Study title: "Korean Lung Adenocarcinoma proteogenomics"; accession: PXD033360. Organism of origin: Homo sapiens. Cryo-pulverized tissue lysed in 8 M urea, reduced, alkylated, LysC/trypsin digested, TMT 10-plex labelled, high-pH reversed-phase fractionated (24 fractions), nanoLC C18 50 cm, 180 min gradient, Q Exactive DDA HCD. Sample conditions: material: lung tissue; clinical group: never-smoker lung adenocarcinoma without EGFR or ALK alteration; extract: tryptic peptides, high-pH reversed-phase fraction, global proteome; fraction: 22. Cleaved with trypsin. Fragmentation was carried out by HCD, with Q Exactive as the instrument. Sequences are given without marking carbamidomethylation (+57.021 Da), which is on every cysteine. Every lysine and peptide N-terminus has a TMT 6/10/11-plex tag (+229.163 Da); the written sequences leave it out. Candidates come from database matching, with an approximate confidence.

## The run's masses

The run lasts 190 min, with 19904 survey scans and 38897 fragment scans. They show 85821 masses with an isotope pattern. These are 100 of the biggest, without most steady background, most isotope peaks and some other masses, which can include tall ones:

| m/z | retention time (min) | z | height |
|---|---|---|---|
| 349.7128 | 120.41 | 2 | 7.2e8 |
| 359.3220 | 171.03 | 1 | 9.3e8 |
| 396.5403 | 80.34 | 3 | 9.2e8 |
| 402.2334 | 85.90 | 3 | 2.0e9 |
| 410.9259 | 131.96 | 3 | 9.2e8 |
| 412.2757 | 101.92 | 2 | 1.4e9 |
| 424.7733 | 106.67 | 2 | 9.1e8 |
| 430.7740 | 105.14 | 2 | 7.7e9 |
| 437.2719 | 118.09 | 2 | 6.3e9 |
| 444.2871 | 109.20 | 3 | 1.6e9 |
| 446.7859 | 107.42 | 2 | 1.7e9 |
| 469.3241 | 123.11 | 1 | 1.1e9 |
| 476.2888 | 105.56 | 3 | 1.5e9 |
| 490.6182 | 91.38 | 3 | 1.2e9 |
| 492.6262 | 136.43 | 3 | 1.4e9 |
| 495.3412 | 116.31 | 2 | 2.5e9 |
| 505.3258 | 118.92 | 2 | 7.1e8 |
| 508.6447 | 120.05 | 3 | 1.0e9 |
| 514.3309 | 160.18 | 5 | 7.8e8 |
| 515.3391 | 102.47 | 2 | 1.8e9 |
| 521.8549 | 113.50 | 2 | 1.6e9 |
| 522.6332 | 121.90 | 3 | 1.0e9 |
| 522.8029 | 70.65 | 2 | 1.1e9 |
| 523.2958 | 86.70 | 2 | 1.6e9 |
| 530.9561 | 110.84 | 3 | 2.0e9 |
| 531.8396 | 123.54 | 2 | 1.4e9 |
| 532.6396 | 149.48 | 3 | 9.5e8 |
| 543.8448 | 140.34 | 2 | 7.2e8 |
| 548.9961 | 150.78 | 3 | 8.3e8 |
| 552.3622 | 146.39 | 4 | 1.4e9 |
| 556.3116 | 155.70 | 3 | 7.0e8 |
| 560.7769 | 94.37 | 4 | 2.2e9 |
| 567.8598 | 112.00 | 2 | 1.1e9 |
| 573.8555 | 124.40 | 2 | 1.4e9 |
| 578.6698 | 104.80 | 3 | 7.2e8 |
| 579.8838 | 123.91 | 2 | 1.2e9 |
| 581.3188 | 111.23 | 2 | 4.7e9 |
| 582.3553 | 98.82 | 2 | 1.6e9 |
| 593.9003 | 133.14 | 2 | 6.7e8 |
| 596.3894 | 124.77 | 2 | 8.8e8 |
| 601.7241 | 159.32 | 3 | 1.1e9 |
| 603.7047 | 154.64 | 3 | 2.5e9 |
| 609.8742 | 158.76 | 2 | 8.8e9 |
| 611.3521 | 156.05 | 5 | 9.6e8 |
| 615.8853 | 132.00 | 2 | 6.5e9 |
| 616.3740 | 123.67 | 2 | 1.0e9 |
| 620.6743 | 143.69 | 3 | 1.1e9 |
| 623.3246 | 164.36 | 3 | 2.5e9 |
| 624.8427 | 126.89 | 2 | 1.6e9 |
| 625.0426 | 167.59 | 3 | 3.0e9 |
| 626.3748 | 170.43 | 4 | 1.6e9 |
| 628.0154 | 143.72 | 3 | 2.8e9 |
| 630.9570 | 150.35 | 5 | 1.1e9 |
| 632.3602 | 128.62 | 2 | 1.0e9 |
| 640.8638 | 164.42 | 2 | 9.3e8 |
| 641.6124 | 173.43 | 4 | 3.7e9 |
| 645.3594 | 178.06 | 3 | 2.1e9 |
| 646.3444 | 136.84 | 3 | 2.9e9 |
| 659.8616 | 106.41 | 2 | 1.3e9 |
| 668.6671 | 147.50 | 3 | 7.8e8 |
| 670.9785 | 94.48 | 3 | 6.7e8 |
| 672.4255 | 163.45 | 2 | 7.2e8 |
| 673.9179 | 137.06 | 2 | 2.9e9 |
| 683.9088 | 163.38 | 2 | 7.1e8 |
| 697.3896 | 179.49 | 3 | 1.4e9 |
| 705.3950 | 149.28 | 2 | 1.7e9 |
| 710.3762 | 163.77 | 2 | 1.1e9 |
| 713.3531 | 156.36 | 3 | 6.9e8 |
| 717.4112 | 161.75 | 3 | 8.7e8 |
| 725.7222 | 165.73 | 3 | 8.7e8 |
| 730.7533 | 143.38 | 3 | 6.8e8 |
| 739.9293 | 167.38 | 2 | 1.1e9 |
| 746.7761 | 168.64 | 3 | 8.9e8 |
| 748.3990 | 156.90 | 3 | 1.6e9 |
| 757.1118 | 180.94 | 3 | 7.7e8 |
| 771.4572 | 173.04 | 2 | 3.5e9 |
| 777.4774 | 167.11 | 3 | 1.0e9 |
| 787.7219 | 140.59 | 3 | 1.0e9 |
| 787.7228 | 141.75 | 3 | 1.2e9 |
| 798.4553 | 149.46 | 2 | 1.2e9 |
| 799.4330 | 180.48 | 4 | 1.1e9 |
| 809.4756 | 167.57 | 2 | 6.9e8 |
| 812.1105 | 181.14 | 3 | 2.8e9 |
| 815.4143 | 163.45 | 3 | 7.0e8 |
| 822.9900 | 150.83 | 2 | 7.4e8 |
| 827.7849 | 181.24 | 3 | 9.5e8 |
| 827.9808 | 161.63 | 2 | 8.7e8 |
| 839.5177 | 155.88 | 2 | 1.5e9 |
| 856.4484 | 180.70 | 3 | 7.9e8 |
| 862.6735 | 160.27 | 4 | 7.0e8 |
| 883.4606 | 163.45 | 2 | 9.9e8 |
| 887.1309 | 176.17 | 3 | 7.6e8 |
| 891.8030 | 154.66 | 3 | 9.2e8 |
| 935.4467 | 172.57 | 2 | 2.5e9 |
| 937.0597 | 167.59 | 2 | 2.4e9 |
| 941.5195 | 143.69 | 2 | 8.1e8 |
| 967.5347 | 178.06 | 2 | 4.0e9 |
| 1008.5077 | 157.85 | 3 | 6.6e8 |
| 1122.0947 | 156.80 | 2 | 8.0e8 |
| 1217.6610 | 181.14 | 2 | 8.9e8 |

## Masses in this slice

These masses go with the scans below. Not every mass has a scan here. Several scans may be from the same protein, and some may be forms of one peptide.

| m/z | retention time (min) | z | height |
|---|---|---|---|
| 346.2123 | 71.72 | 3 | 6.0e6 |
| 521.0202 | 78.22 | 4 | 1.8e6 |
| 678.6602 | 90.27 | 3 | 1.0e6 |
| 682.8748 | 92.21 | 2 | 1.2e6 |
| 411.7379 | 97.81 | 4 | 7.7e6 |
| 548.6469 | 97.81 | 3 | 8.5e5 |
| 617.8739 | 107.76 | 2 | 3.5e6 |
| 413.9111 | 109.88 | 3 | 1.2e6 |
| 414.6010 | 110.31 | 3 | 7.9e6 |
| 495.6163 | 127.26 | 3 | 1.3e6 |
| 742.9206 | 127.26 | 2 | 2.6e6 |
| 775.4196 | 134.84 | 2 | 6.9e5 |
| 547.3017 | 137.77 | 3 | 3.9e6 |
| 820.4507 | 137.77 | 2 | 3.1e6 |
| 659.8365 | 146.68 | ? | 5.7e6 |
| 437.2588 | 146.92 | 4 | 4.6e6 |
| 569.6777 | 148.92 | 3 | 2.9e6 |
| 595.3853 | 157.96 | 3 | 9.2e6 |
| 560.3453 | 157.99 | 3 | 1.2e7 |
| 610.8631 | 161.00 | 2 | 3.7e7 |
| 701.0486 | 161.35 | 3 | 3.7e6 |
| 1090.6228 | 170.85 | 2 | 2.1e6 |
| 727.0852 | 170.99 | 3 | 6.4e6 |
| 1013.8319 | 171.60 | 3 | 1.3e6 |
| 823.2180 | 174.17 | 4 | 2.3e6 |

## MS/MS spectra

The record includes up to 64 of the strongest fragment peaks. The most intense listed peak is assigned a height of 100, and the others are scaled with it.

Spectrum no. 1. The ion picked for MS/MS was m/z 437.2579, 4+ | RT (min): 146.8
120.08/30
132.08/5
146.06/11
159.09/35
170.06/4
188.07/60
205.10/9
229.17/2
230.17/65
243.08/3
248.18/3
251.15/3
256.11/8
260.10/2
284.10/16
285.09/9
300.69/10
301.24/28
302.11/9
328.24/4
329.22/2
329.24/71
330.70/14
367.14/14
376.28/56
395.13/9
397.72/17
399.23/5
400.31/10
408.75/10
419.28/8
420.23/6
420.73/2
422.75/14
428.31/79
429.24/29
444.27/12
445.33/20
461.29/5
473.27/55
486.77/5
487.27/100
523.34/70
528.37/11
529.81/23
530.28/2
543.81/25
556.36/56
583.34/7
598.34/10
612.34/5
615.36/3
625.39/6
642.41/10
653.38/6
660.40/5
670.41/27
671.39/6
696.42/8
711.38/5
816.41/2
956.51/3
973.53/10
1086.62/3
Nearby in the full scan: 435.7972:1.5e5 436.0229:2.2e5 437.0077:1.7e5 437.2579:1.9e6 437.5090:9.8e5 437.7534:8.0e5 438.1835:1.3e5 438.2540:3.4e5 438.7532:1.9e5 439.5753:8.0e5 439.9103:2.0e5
Hits:
1) VDRLMELHFK - 99%
Source protein: Beta-catenin-like protein 1 (CTNNBL1, Q8WYA6)
Marked peaks: 376.28 [y1]; 523.34 [y2]; 660.40 [y3]; 330.70 [y3^2]; 329.24 [b1]; 444.27 [b2]; 300.69 [b3^2]; 422.75 [b5^2]; 973.53 [b6]; 487.27 [b6^2]; 1086.62 [b7]; 543.81 [b7^2]; 612.34 [b8^2]; 583.34 [b3-NH3]; 696.42 [b4-NH3]; 956.51 [b6-NH3]; 301.24 [a1]; 251.15 [int. LH]; 530.28 [int. RLME]; 120.08 [F immonium]; 230.17 [tag ion]

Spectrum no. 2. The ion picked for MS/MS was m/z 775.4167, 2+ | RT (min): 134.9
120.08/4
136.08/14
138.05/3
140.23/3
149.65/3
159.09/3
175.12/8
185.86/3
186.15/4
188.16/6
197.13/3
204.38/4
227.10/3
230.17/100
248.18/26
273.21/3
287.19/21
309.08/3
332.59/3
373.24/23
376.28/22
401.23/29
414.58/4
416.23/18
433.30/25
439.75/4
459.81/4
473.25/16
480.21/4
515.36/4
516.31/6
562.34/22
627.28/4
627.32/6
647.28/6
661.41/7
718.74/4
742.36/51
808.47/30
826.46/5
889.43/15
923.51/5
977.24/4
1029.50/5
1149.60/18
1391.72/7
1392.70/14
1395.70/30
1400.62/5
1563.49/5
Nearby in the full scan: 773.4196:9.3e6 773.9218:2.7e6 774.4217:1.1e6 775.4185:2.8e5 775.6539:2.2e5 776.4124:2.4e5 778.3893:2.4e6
Hits:
1) GNPEDFVEGK - 99%
Source protein: 1-phosphatidylinositol 4,5-bisphosphate phosphodiesterase eta-1 (PLCH1, Q4KWH8)
Marked peaks: 376.28 [y1]; 433.30 [y2]; 562.34 [y3]; 661.41 [y4]; 808.47 [y5]; 923.51 [y6]; 1149.60 [y8]; 287.19 [b1]; 401.23 [b2]; 627.32 [b4]; 742.36 [b5]; 889.43 [b6]; 373.24 [a2]; 227.10 [int. PE]; 120.08 [F immonium]; 230.17 [tag ion]

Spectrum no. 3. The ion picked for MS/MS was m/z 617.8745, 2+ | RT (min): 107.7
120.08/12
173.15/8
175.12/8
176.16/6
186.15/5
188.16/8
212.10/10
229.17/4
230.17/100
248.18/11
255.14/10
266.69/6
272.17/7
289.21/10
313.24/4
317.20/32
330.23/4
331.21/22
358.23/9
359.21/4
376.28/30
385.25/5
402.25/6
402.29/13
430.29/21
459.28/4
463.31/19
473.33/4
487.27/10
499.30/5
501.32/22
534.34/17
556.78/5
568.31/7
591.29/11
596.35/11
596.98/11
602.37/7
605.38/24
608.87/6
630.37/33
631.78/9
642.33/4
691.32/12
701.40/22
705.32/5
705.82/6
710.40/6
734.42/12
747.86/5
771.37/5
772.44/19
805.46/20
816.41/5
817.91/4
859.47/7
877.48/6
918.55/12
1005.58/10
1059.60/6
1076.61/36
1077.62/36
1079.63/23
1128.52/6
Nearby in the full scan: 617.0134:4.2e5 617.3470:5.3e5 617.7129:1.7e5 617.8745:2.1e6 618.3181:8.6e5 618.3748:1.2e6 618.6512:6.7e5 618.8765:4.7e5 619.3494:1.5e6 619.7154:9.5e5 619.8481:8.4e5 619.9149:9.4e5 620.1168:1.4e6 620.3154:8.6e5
Hits:
1) SLAEAASK - 99%
Source protein: Carbonic anhydrase 1 (CA1, P00915)
Marked peaks: 376.28 [y1]; 463.31 [y2]; 534.34 [y3]; 605.38 [y4]; 734.42 [y5]; 805.46 [y6]; 918.55 [y7]; 317.20 [b1]; 430.29 [b2]; 501.32 [b3]; 630.37 [b4]; 701.40 [b5]; 772.44 [b6]; 859.47 [b7]; 289.21 [a1]; 402.29 [a2]; 473.33 [a3]; 602.37 [a4]; 608.87 [prec-H2O^2]; 230.17 [tag ion]

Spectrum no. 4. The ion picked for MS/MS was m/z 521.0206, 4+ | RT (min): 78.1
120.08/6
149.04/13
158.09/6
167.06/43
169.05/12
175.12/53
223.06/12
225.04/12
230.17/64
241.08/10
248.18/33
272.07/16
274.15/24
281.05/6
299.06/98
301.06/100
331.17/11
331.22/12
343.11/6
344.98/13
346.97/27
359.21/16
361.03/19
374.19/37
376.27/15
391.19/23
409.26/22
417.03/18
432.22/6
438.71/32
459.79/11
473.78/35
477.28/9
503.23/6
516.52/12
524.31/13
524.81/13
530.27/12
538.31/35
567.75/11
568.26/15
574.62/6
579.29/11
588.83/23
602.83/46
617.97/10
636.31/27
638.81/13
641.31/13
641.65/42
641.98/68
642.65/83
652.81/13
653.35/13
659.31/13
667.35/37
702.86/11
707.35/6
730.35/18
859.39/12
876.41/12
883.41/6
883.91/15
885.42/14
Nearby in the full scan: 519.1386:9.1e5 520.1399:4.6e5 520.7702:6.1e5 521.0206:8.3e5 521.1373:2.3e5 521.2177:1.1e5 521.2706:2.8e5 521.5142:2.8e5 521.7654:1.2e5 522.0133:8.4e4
Hits:
1) ETKEEEEAERSER selected as M+1 - 99%
Source protein: E3 ubiquitin-protein ligase UBR5 (UBR5, O95071)
Marked peaks: 175.12 [y1]; 391.19 [y3]; 274.15 [y4^2]; 374.19 [y6^2]; 876.41 [y7]; 438.71 [y7^2]; 503.23 [y8^2]; 567.75 [y9^2]; 574.62 [y12^3]; 359.21 [b1]; 409.26 [b3^2]; 473.78 [b4^2]; 538.31 [b5^2]; 602.83 [b6^2]; 667.35 [b7^2]; 702.86 [b8^2]; 158.09 [y1-NH3]; 530.27 [y4-NH3]; 659.31 [y5-NH3]; 730.35 [y6-NH3]; 859.39 [y7-NH3]; 331.22 [a1]; 516.52 [prec-NH3^4]; 230.17 [tag ion]; 568.26 [y9^2 M+1]

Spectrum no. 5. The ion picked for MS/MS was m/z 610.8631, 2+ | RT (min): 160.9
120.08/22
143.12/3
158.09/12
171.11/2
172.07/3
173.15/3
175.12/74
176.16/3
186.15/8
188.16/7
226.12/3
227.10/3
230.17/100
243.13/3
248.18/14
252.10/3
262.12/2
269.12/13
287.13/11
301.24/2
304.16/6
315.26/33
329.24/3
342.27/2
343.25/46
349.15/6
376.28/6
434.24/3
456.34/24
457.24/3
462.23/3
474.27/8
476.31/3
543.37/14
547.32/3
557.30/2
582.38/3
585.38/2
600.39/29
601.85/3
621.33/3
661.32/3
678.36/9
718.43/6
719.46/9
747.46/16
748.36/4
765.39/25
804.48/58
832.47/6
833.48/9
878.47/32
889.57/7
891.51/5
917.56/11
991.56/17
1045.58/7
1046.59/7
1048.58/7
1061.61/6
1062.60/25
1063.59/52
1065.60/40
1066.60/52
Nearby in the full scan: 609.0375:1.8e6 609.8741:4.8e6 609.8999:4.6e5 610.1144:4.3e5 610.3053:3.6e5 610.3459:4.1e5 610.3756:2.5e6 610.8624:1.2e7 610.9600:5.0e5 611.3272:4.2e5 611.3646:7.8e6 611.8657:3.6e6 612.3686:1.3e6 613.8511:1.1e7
Hits:
1) LLSGFGLER - 99%
Source protein: Tensin-1 (TNS1, Q9HBL0)
Marked peaks: 175.12 [y1]; 304.16 [y2]; 474.27 [y4]; 621.33 [y5]; 678.36 [y6]; 765.39 [y7]; 878.47 [y8]; 343.25 [b1]; 456.34 [b2]; 543.37 [b3]; 600.39 [b4]; 747.46 [b5]; 804.48 [b6]; 917.56 [b7]; 158.09 [y1-NH3]; 287.13 [y2-NH3]; 457.24 [y4-NH3]; 661.32 [y6-NH3]; 748.36 [y7-NH3]; 582.38 [b4-H2O]; 315.26 [a1]; 889.57 [a7]; 601.85 [prec-H2O^2]; 143.12 [int. GL-CO]; 171.11 [int. GL]; 243.13 [int. LE]; 262.12 [int. GFG]; 349.15 [int. SGFG]; 120.08 [F immonium]; 230.17 [tag ion]

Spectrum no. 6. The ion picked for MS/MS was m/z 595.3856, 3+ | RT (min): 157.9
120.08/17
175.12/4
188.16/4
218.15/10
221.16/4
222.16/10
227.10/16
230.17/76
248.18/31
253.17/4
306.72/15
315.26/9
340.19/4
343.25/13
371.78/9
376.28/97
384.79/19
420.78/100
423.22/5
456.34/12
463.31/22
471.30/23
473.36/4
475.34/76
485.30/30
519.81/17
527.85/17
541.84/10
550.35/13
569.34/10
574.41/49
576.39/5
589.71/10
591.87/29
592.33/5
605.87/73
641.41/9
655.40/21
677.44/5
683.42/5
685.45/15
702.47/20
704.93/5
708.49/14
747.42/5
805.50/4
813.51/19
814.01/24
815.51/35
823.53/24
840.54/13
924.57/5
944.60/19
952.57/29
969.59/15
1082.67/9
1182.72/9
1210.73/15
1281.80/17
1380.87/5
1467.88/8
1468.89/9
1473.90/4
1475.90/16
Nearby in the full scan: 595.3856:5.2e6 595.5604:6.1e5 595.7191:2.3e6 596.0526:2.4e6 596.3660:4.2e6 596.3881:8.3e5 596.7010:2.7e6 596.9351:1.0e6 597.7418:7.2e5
Hits:
1) LLRIDELQVVK - 99%
Source protein: E3 ubiquitin-protein ligase UBR5 (UBR5, O95071)
Marked peaks: 376.28 [y1]; 475.34 [y2]; 574.41 [y3]; 702.47 [y4]; 944.60 [y6]; 343.25 [b1]; 456.34 [b2]; 306.72 [b3^2]; 840.54 [b5]; 420.78 [b5^2]; 969.59 [b6]; 485.30 [b6^2]; 1082.67 [b7]; 541.84 [b7^2]; 1210.73 [b8]; 605.87 [b8^2]; 655.40 [b9^2]; 704.93 [b10^2]; 685.45 [y4-NH3]; 708.49 [b4-NH3]; 823.53 [b5-NH3]; 952.57 [b6-NH3]; 315.26 [a1]; 589.71 [prec-NH3^3]; 230.17 [tag ion]

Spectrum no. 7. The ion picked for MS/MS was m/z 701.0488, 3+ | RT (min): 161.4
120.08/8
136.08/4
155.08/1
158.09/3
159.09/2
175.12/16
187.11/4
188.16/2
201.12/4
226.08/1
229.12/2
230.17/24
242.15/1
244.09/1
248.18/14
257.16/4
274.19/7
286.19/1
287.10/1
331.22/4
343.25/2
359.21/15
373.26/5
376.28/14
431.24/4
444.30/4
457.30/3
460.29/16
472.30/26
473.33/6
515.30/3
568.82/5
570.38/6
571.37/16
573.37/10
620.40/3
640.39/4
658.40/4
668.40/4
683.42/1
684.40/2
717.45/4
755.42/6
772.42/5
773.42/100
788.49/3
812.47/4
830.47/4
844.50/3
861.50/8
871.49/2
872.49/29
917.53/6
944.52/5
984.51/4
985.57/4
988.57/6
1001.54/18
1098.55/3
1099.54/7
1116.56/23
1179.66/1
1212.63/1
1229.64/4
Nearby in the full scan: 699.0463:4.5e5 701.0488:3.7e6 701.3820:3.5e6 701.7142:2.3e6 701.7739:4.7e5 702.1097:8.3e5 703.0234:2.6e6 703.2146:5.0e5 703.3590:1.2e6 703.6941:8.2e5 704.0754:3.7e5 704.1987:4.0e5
Hits:
1) EIVSDVIDGNEQLSVVR - 99%
Source protein: Echinoderm microtubule-associated protein-like 3 (EML3, Q32P44)
Marked peaks: 175.12 [y1]; 274.19 [y2]; 373.26 [y3]; 460.29 [y4]; 573.37 [y5]; 830.47 [y7]; 944.52 [y8]; 1001.54 [y9]; 1116.56 [y10]; 1229.64 [y11]; 359.21 [b1]; 472.30 [b2]; 571.37 [b3]; 658.40 [b4]; 773.42 [b5]; 872.49 [b6]; 985.57 [b7]; 158.09 [y1-NH3]; 257.16 [y2-NH3]; 683.42 [y6-H2O]; 684.40 [y6-NH3]; 812.47 [y7-H2O]; 984.51 [y9-NH3]; 1098.55 [y10-H2O]; 1099.54 [y10-NH3]; 1212.63 [y11-NH3]; 640.39 [b4-H2O]; 755.42 [b5-H2O]; 331.22 [a1]; 444.30 [a2]; 844.50 [a6]; 187.11 [int. VS]; 201.12 [int. LS]; 226.08 [int. NE-H2O]; 229.12 [int. ID]; 242.15 [int. QL]; 244.09 [int. NE]; 287.10 [int. DGN]; 230.17 [tag ion]

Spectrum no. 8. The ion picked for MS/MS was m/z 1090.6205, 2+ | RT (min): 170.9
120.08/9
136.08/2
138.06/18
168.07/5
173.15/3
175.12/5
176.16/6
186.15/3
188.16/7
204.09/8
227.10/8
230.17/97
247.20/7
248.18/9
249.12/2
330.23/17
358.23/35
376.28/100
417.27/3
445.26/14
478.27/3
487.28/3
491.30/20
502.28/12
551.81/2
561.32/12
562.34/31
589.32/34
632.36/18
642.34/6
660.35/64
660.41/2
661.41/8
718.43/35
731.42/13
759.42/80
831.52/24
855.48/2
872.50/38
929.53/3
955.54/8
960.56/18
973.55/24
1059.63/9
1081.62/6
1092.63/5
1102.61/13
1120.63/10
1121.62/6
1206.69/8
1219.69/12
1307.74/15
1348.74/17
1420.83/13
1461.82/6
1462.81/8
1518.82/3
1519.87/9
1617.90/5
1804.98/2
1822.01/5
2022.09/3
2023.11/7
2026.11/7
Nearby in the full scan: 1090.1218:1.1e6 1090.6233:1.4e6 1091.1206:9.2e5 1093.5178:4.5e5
Hits:
1) QSGSAVITFVEIGVADK selected as M+1 - 99%
Source protein: N-myc-interactor (NMI, Q13287)
Marked peaks: 376.28 [y1]; 491.30 [y2]; 562.34 [y3]; 661.41 [y4]; 718.43 [y5]; 831.52 [y6]; 960.56 [y7]; 1059.63 [y8]; 1206.69 [y9]; 1307.74 [y10]; 1420.83 [y11]; 1822.01 [y16]; 358.23 [b1]; 445.26 [b2]; 502.28 [b3]; 589.32 [b4]; 660.35 [b5]; 759.42 [b6]; 872.50 [b7]; 973.55 [b8]; 1120.63 [b9]; 1219.69 [b10]; 1348.74 [b11]; 1461.82 [b12]; 1518.82 [b13]; 1617.90 [b14]; 1804.98 [y16-NH3]; 642.34 [b5-H2O]; 855.48 [b7-NH3]; 955.54 [b8-H2O]; 1102.61 [b9-H2O]; 330.23 [a1]; 417.27 [a2]; 561.32 [a4]; 632.36 [a5]; 731.42 [a6]; 1092.63 [a9]; 1081.62 [prec-NH3^2]; 249.12 [int. TF]; 120.08 [F immonium]; 230.17 [tag ion]; 1462.81 [b12 M+1]

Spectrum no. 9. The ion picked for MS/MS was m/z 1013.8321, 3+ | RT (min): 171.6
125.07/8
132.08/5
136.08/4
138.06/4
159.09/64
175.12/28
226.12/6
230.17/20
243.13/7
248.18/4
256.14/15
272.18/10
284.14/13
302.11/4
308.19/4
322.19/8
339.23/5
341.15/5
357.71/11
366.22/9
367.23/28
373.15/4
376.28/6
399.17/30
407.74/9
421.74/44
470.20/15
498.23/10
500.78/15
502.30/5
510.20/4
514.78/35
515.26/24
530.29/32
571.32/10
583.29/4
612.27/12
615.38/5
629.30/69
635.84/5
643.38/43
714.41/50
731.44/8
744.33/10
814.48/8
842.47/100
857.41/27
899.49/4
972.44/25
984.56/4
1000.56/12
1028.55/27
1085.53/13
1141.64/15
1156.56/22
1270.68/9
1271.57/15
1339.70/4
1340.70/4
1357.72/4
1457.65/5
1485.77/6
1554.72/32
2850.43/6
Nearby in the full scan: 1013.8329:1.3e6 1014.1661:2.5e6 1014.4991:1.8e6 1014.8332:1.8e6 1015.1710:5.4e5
Hits:
1) HYLAQWIESQPWDAIDLDNPQDR - 99%
Source protein: Signal transducer and activator of transcription 5A (STAT5A, P42229)
Marked peaks: 175.12 [y1]; 515.26 [y4]; 629.30 [y5]; 744.33 [y6]; 857.41 [y7]; 972.44 [y8]; 1085.53 [y9]; 1156.56 [y10]; 1554.72 [y13]; 367.23 [b1]; 530.29 [b2]; 643.38 [b3]; 322.19 [b3^2]; 714.41 [b4]; 357.71 [b4^2]; 842.47 [b5]; 421.74 [b5^2]; 1028.55 [b6]; 514.78 [b6^2]; 1141.64 [b7]; 571.32 [b7^2]; 1270.68 [b8]; 635.84 [b8^2]; 1357.72 [b9]; 1485.77 [b10]; 498.23 [y4-NH3]; 612.27 [y5-NH3]; 1339.70 [b9-H2O]; 339.23 [a1]; 502.30 [a2]; 615.38 [a3]; 814.48 [a5]; 1000.56 [a6]; 226.12 [int. QP]; 243.13 [int. IE]; 256.14 [int. PW-CO]; 284.14 [int. PW]; 302.11 [int. WD]; 341.15 [int. PQD]; 373.15 [int. WDA]; 399.17 [int. PWD]; 470.20 [int. PWDA]; 583.29 [int. PWDAI]; 136.08 [Y immonium]; 159.09 [W immonium]; 230.17 [tag ion]; 1340.70 [b9-H2O M+1]

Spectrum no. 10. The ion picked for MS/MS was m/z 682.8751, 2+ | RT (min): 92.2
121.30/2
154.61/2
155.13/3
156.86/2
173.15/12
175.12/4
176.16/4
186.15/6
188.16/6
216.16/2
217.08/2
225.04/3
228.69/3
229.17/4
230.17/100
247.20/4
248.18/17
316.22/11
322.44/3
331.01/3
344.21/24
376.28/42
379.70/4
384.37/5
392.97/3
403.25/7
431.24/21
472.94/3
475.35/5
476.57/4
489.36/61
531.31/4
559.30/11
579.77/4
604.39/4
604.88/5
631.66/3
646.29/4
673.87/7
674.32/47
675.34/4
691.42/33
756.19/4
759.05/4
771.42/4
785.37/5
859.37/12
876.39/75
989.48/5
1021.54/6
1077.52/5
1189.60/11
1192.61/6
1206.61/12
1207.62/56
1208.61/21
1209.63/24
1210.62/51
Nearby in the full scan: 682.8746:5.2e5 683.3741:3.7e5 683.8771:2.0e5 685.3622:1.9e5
Hits:
1) NSQDSDLK - 99%
Source protein: Calcium-dependent secretion activator 2 (CADPS2, Q86UW7)
Marked peaks: 376.28 [y1]; 489.36 [y2]; 604.39 [y3]; 691.42 [y4]; 1021.54 [y7]; 344.21 [b1]; 431.24 [b2]; 559.30 [b3]; 674.32 [b4]; 876.39 [b6]; 989.48 [b7]; 859.37 [b6-NH3]; 316.22 [a1]; 403.25 [a2]; 531.31 [a3]; 673.87 [prec-H2O^2]; 230.17 [tag ion]

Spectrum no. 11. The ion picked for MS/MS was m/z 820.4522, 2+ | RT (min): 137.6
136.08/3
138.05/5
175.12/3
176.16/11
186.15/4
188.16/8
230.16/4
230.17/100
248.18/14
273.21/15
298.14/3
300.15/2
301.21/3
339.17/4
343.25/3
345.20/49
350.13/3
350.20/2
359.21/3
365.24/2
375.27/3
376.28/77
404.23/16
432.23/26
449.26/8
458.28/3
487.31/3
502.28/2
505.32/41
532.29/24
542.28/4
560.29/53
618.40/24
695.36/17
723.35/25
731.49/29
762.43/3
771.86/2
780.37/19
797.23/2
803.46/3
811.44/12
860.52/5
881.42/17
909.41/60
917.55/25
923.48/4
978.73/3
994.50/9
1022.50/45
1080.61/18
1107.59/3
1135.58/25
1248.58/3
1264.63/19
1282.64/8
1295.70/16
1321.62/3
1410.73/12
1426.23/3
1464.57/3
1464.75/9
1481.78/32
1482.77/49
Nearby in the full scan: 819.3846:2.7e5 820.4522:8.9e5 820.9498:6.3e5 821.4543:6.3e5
Hits:
1) DSQYGELIEK - 99%
Source protein: UMP-CMP kinase (CMPK1, P30085)
Marked peaks: 376.28 [y1]; 505.32 [y2]; 618.40 [y3]; 731.49 [y4]; 860.52 [y5]; 917.55 [y6]; 1080.61 [y7]; 1295.70 [y9]; 345.20 [b1]; 432.23 [b2]; 560.29 [b3]; 723.35 [b4]; 780.37 [b5]; 909.41 [b6]; 1022.50 [b7]; 1135.58 [b8]; 1264.63 [b9]; 487.31 [y2-H2O]; 542.28 [b3-H2O]; 404.23 [a2]; 532.29 [a3]; 695.36 [a4]; 881.42 [a6]; 994.50 [a7]; 1107.59 [a8]; 811.44 [prec-H2O^2]; 300.15 [int. GEL]; 350.13 [int. YGE]; 136.08 [Y immonium]; 230.17 [tag ion]

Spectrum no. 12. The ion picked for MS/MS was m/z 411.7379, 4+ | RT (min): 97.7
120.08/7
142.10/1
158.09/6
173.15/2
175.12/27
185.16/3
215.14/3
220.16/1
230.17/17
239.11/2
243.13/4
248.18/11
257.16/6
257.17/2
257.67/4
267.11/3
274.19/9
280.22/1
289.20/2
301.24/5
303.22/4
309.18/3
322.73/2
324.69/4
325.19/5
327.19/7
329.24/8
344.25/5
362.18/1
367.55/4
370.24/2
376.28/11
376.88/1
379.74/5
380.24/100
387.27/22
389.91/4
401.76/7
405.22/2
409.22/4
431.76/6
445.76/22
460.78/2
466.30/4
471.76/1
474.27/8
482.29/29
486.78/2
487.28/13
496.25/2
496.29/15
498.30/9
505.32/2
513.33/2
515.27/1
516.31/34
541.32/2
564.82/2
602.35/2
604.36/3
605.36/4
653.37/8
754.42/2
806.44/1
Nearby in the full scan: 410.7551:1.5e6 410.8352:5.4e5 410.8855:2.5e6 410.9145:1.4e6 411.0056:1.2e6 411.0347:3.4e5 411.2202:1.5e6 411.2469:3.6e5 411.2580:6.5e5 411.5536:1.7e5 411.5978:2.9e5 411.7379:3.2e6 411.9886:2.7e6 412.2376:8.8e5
Hits:
1) KGDMTHELVR - 99%
Source protein: Tensin-1 (TNS1, Q9HBL0)
Marked peaks: 175.12 [y1]; 274.19 [y2]; 387.27 [y3]; 516.31 [y4]; 653.37 [y5]; 327.19 [y5^2]; 754.42 [y6]; 322.73 [b2^2]; 380.24 [b3^2]; 445.76 [b4^2]; 496.29 [b5^2]; 564.82 [b6^2]; 376.88 [b6^3]; 158.09 [y1-NH3]; 257.16 [y2-NH3]; 370.24 [y3-NH3]; 498.30 [y4-H2O]; 487.28 [b5-H2O^2]; 215.14 [int. EL-CO]; 239.11 [int. TH]; 243.13 [int. EL]; 267.11 [int. HE]; 230.17 [tag ion]

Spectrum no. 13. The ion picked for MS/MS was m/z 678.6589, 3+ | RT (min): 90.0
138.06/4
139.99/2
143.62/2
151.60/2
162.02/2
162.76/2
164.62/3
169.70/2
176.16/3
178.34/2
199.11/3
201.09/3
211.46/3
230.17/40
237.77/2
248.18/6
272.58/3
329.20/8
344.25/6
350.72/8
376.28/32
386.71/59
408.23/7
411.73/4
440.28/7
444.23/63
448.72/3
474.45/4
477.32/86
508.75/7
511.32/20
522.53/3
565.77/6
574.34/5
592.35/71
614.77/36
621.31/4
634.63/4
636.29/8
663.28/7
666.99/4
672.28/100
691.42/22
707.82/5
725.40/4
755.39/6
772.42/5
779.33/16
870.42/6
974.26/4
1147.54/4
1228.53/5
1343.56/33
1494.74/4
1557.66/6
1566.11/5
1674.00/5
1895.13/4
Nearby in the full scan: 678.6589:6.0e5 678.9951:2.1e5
Hits:
1) RAAEDDED[Dehydrated]DDVDTK - 45%
2) RAAEDDEDD[Dehydrated]DVDTK - 40%
Source protein: Prothymosin alpha (PTMA, P06454)
Marked peaks, assuming the first: 376.28 [y1]; 477.32 [y2]; 592.35 [y3]; 691.42 [y4]; 1147.54 [y8]; 329.20 [b4^2]; 772.42 [b5]; 386.71 [b5^2]; 444.23 [b6^2]; 508.75 [b7^2]; 1228.53 [b9]; 614.77 [b9^2]; 1343.56 [b10]; 672.28 [b10^2]; 1557.66 [b12]; 779.33 [b12^2]; 574.34 [y3-H2O]; 440.28 [b2-NH3]; 511.32 [b3-NH3]; 755.39 [b5-NH3]; 870.42 [b6-NH3]; 663.28 [b10-H2O^2]; 201.09 [int. AE]; 230.17 [tag ion]

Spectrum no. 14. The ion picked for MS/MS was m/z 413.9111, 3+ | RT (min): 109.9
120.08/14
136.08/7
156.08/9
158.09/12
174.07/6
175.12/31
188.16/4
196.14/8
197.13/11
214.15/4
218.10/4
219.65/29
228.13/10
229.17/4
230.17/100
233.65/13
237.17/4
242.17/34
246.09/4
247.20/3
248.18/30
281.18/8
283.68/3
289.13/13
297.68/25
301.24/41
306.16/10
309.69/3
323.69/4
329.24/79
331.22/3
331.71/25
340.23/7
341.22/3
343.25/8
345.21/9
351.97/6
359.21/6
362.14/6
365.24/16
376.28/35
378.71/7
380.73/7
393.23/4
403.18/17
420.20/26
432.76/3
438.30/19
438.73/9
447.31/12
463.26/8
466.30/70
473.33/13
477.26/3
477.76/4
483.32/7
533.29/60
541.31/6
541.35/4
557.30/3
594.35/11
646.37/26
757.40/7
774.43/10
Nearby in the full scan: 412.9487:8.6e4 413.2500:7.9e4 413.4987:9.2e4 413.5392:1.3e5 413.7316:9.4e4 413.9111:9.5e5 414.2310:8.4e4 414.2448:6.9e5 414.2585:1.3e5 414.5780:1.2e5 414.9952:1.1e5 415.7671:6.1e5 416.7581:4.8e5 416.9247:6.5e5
Hits:
1) VHQILNMR - 99%
Source protein: Beta-catenin-like protein 1 (CTNNBL1, Q8WYA6)
Marked peaks: 175.12 [y1]; 306.16 [y2]; 420.20 [y3]; 533.29 [y4]; 646.37 [y5]; 323.69 [y5^2]; 774.43 [y6]; 329.24 [b1]; 466.30 [b2]; 233.65 [b2^2]; 594.35 [b3]; 297.68 [b3^2]; 158.09 [y1-NH3]; 289.13 [y2-NH3]; 403.18 [y3-NH3]; 757.40 [y6-NH3]; 301.24 [a1]; 438.30 [a2]; 218.10 [int. NM-CO]; 228.13 [int. LN]; 246.09 [int. NM]; 341.22 [int. ILN]; 230.17 [tag ion]

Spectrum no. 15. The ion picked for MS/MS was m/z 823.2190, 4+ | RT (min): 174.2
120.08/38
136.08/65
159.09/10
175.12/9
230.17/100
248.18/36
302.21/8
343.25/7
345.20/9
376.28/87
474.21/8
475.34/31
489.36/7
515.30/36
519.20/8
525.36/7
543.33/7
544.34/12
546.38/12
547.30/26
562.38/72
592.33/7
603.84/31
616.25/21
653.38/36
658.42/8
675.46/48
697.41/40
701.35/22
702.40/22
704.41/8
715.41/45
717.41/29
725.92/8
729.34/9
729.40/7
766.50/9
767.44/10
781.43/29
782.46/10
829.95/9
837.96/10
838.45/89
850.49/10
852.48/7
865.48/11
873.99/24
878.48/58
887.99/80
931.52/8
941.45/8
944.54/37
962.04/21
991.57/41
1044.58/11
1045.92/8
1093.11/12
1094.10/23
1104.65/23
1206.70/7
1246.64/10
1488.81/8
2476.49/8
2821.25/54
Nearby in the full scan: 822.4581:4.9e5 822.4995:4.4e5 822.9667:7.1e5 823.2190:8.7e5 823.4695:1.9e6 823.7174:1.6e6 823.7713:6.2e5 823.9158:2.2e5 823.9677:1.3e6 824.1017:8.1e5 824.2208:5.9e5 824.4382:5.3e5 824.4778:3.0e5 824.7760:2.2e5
Hits:
1) LGDLSYLIYVFPDRPKDEVFSK selected as M+1 - 90%
Source protein: Signal transducer and activator of transcription 5A (STAT5A, P42229)
Marked peaks: 376.28 [y1]; 704.41 [y8^2]; 782.46 [y9^2]; 962.04 [y12^2]; 1093.11 [y14^2]; 343.25 [b1]; 515.30 [b3]; 715.41 [b5]; 878.48 [b6]; 991.57 [b7]; 1104.65 [b8]; 697.41 [b5-H2O]; 850.49 [a6]; 120.08 [F immonium]; 136.08 [Y immonium]; 230.17 [tag ion]

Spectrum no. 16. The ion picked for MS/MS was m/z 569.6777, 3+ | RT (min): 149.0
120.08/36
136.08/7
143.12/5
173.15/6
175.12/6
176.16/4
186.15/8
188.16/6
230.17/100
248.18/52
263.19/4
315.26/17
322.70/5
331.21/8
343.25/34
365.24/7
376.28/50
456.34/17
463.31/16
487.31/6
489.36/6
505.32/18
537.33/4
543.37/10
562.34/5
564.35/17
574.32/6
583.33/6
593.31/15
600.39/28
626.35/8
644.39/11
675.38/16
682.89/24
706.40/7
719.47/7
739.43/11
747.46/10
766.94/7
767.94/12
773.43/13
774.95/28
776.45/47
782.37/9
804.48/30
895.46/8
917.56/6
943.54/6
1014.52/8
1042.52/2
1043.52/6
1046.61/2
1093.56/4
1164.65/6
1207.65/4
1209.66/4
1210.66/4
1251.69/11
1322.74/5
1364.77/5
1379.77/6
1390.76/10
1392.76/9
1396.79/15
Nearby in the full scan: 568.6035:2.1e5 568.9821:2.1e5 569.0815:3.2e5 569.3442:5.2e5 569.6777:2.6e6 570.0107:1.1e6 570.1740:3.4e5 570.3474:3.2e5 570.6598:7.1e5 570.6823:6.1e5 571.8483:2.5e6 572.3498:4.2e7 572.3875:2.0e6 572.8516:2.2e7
Compared with scan 5, the neutral mass is about 486.30 Da heavier. The peaks in common include scan 5's b1, b2, b3, b4, b5, b6 and b7. Moved by the same mass: that scan's y6 to 1164.65 (y8 here), y7 to 1251.69 (y9 here), y8 to 1364.77 (y10 here).
Hits:
1) LLSGFGLEREK - 99%
Source protein: Tensin-1 (TNS1, Q9HBL0)
Marked peaks: 376.28 [y1]; 505.32 [y2]; 331.21 [y3^2]; 1164.65 [y8]; 1251.69 [y9]; 626.35 [y9^2]; 1364.77 [y10]; 682.89 [y10^2]; 343.25 [b1]; 456.34 [b2]; 543.37 [b3]; 600.39 [b4]; 747.46 [b5]; 804.48 [b6]; 917.56 [b7]; 1046.61 [b8]; 487.31 [y2-H2O]; 644.39 [y3-NH3]; 322.70 [y3-NH3^2]; 773.43 [y4-NH3]; 943.54 [y6-NH3]; 315.26 [a1]; 719.47 [a5]; 120.08 [F immonium]; 230.17 [tag ion]

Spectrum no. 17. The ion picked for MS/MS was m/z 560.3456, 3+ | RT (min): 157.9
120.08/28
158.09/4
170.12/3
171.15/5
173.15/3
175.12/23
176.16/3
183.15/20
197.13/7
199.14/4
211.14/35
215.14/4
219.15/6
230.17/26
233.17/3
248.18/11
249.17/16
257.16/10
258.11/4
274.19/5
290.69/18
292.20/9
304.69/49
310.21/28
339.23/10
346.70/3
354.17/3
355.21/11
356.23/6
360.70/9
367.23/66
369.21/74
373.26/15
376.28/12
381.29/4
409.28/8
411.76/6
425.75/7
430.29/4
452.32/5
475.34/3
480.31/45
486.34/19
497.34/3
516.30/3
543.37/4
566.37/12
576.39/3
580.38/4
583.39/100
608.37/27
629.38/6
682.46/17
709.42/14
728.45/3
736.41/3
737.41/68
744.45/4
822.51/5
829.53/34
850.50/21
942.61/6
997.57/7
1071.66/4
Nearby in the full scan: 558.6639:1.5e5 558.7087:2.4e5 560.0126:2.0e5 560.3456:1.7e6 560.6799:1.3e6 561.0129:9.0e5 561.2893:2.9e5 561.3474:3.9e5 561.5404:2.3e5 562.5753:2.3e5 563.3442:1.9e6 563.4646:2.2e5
Hits:
1) HLQEIFVPLVVR - 99%
Source protein: Calcium-dependent secretion activator 2 (CADPS2, Q86UW7)
Marked peaks: 175.12 [y1]; 274.19 [y2]; 373.26 [y3]; 486.34 [y4]; 583.39 [y5]; 292.20 [y5^2]; 682.46 [y6]; 829.53 [y7]; 942.61 [y8]; 1071.66 [y9]; 367.23 [b1]; 480.31 [b2]; 608.37 [b3]; 304.69 [b3^2]; 737.41 [b4]; 369.21 [b4^2]; 850.50 [b5]; 425.75 [b5^2]; 997.57 [b6]; 158.09 [y1-NH3]; 257.16 [y2-NH3]; 356.23 [y3-NH3]; 566.37 [y5-NH3]; 360.70 [b4-NH3^2]; 744.45 [b11-NH3^2]; 339.23 [a1]; 452.32 [a2]; 580.38 [a3]; 709.42 [a4]; 822.51 [a5]; 171.15 [int. VV-CO]; 183.15 [int. PL-CO]; 197.13 [int. VP]; 199.14 [int. VV]; 211.14 [int. PL]; 258.11 [int. QE]; 310.21 [int. VPL]; 409.28 [int. VPLV]; 120.08 [F immonium]; 230.17 [tag ion]

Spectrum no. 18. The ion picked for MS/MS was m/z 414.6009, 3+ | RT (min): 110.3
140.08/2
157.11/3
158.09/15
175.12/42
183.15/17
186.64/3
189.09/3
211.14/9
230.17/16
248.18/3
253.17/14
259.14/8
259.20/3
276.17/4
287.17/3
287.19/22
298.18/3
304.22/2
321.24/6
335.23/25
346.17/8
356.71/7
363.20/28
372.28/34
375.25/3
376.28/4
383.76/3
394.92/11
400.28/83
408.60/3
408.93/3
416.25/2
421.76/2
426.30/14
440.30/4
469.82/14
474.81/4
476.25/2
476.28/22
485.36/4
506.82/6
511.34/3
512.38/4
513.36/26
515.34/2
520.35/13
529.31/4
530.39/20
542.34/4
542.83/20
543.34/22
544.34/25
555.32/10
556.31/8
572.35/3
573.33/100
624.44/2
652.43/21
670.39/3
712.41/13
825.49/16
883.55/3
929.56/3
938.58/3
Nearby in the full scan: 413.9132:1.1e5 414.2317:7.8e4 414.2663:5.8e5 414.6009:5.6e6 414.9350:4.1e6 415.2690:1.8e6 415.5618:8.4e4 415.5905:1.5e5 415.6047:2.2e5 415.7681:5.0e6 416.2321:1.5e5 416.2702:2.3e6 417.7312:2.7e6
Hits:
1) GILRPLSTR - 99%
Source protein: Nucleolar complex protein 2 homolog (NOC2L, Q9Y3T9)
Marked peaks: 175.12 [y1]; 276.17 [y2]; 363.20 [y3]; 476.28 [y4]; 573.33 [y5]; 287.17 [y5^2]; 421.76 [y7^2]; 287.19 [b1]; 400.28 [b2]; 513.36 [b3]; 335.23 [b4^2]; 383.76 [b5^2]; 440.30 [b6^2]; 157.11 [y1-H2O]; 158.09 [y1-NH3]; 259.14 [y2-NH3]; 346.17 [y3-NH3]; 555.32 [y5-H2O]; 556.31 [y5-NH3]; 712.41 [y6-NH3]; 356.71 [y6-NH3^2]; 825.49 [y7-NH3]; 938.58 [y8-NH3]; 652.43 [b4-NH3]; 375.25 [b5-NH3^2]; 474.81 [b7-H2O^2]; 259.20 [a1]; 372.28 [a2]; 485.36 [a3]; 408.60 [prec-H2O^3]; 183.15 [int. PL-CO]; 189.09 [int. ST]; 211.14 [int. PL]; 298.18 [int. PLS]; 230.17 [tag ion]; 408.93 [prec-H2O^3 M+1]

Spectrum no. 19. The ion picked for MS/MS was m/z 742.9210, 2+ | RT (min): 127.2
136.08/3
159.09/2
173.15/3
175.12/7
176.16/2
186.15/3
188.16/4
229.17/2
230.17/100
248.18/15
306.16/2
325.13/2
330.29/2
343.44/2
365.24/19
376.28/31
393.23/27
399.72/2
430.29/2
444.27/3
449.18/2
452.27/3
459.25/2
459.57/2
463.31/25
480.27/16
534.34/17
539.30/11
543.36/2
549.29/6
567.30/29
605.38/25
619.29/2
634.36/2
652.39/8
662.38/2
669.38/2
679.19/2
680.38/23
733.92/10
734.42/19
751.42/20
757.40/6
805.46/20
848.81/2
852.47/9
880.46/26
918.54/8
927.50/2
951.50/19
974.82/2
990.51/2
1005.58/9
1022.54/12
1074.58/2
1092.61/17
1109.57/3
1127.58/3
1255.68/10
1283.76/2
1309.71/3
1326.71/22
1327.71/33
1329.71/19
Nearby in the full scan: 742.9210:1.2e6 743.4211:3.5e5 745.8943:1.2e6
Against scan 3, this peptide measures about 250.09 Da heavier. The peaks in common include scan 3's y1, y2, y3, y4, y5, y6 and y7. Moved by the same mass: scan 3's b1 to 567.30 (b3 here), b2 to 680.38 (b4 here), b3 to 751.42 (b5 here), b4 to 880.46 (b6 here), b5 to 951.50 (b7 here).
Hits:
1) YSSLAEAASK - 99%
Source protein: Carbonic anhydrase 1 (CA1, P00915)
Marked peaks: 376.28 [y1]; 463.31 [y2]; 534.34 [y3]; 605.38 [y4]; 734.42 [y5]; 805.46 [y6]; 918.54 [y7]; 1005.58 [y8]; 1092.61 [y9]; 393.23 [b1]; 480.27 [b2]; 567.30 [b3]; 680.38 [b4]; 751.42 [b5]; 880.46 [b6]; 951.50 [b7]; 1022.54 [b8]; 1109.57 [b9]; 549.29 [b3-H2O]; 662.38 [b4-H2O]; 365.24 [a1]; 452.27 [a2]; 539.30 [a3]; 652.39 [a4]; 852.47 [a6]; 733.92 [prec-H2O^2]; 136.08 [Y immonium]; 230.17 [tag ion]

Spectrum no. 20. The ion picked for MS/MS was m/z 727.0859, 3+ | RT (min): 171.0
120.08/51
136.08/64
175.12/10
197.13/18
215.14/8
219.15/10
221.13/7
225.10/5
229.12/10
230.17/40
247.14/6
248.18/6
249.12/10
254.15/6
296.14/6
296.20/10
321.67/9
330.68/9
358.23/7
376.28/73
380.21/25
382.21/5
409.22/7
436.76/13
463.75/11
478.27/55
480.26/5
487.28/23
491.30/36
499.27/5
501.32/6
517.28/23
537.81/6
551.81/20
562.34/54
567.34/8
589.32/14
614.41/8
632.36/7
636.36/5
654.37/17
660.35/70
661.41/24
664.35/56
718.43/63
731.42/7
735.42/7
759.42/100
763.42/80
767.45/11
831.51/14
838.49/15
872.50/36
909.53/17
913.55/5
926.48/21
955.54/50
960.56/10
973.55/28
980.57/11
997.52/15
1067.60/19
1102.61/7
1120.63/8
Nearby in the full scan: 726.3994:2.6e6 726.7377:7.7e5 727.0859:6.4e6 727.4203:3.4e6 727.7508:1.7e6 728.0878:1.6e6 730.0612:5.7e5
Hits:
1) QSGSAVITFVEIGVADK - 99%
Source protein: N-myc-interactor (NMI, Q13287)
Marked peaks: 376.28 [y1]; 491.30 [y2]; 562.34 [y3]; 661.41 [y4]; 718.43 [y5]; 831.51 [y6]; 960.56 [y7]; 654.37 [y10^2]; 358.23 [b1]; 589.32 [b4]; 660.35 [b5]; 759.42 [b6]; 872.50 [b7]; 973.55 [b8]; 1120.63 [b9]; 955.54 [b8-H2O]; 1102.61 [b9-H2O]; 632.36 [a5]; 731.42 [a6]; 197.13 [int. IT-H2O]; 215.14 [int. IT]; 219.15 [int. FV-CO]; 221.13 [int. TF-CO]; 229.12 [int. VE]; 247.14 [int. FV]; 249.12 [int. TF]; 120.08 [F immonium]; 230.17 [tag ion]

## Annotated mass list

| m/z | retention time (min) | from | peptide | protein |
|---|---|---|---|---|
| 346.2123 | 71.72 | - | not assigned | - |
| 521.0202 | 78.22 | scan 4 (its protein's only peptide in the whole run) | ETKEEEEAERSER selected as M+1 | UBR5 (rests on one peptide) |
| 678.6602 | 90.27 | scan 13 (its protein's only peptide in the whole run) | RAAEDDED[Dehydrated]DDVDTK (site uncertain) | PTMA (rests on one peptide) |
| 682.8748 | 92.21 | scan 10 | NSQDSDLK | CADPS2 |
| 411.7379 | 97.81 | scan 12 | KGDMTHELVR | TNS1 |
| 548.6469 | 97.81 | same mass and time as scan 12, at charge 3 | KGDMTHELVR | TNS1 |
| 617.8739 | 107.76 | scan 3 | SLAEAASK | CA1 |
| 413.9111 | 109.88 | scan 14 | VHQILNMR | CTNNBL1 |
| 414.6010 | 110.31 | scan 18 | GILRPLSTR | NOC2L |
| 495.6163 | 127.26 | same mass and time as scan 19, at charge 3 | YSSLAEAASK | CA1 |
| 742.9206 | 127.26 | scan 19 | YSSLAEAASK | CA1 |
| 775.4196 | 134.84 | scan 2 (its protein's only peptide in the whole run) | GNPEDFVEGK | PLCH1 (rests on one peptide) |
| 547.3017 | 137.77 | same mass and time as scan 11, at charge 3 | DSQYGELIEK | CMPK1 |
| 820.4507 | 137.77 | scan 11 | DSQYGELIEK | CMPK1 |
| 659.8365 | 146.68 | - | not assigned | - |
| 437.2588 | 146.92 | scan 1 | VDRLMELHFK | CTNNBL1 |
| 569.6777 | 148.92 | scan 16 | LLSGFGLEREK | TNS1 |
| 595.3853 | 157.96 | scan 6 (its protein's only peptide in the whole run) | LLRIDELQVVK | UBR5 (rests on one peptide) |
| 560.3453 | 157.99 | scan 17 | HLQEIFVPLVVR | CADPS2 |
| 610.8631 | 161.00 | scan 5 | LLSGFGLER | TNS1 |
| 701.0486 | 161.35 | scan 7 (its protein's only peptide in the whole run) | EIVSDVIDGNEQLSVVR | EML3 (rests on one peptide) |
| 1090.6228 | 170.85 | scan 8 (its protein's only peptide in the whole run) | QSGSAVITFVEIGVADK selected as M+1 | NMI (rests on one peptide) |
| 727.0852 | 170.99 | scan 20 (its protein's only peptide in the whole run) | QSGSAVITFVEIGVADK | NMI (rests on one peptide) |
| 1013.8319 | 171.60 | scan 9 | HYLAQWIESQPWDAIDLDNPQDR | STAT5A |
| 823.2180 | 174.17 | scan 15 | LGDLSYLIYVFPDRPKDEVFSK selected as M+1 | STAT5A |

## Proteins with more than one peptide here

- Scans 1 and 14: 2 peptides of Beta-catenin-like protein 1 (CTNNBL1, Q8WYA6). These scans cover residues 438-447 and 515-522 of its 563 residues.
- Scans 3 and 19: 2 peptides of Carbonic anhydrase 1 (CA1, P00915). These scans cover residues 129-138 of its 261 residues.
- Scans 4 and 6: 2 peptides of E3 ubiquitin-protein ligase UBR5 (UBR5, O95071). These scans cover residues 710-720 and 937-949 of its 2799 residues.
- Scans 5, 12 and 16: 3 peptides of Tensin-1 (TNS1, Q9HBL0). These scans cover residues 568-578 and 1620-1629 of its 1839 residues.
- Scans 9 and 15: 2 peptides of Signal transducer and activator of transcription 5A (STAT5A, P42229). These scans cover residues 32-54 and 660-681 of its 794 residues.
- Scans 10 and 17: 2 peptides of Calcium-dependent secretion activator 2 (CADPS2, Q86UW7). These scans cover residues 468-475 and 926-937 of its 1296 residues.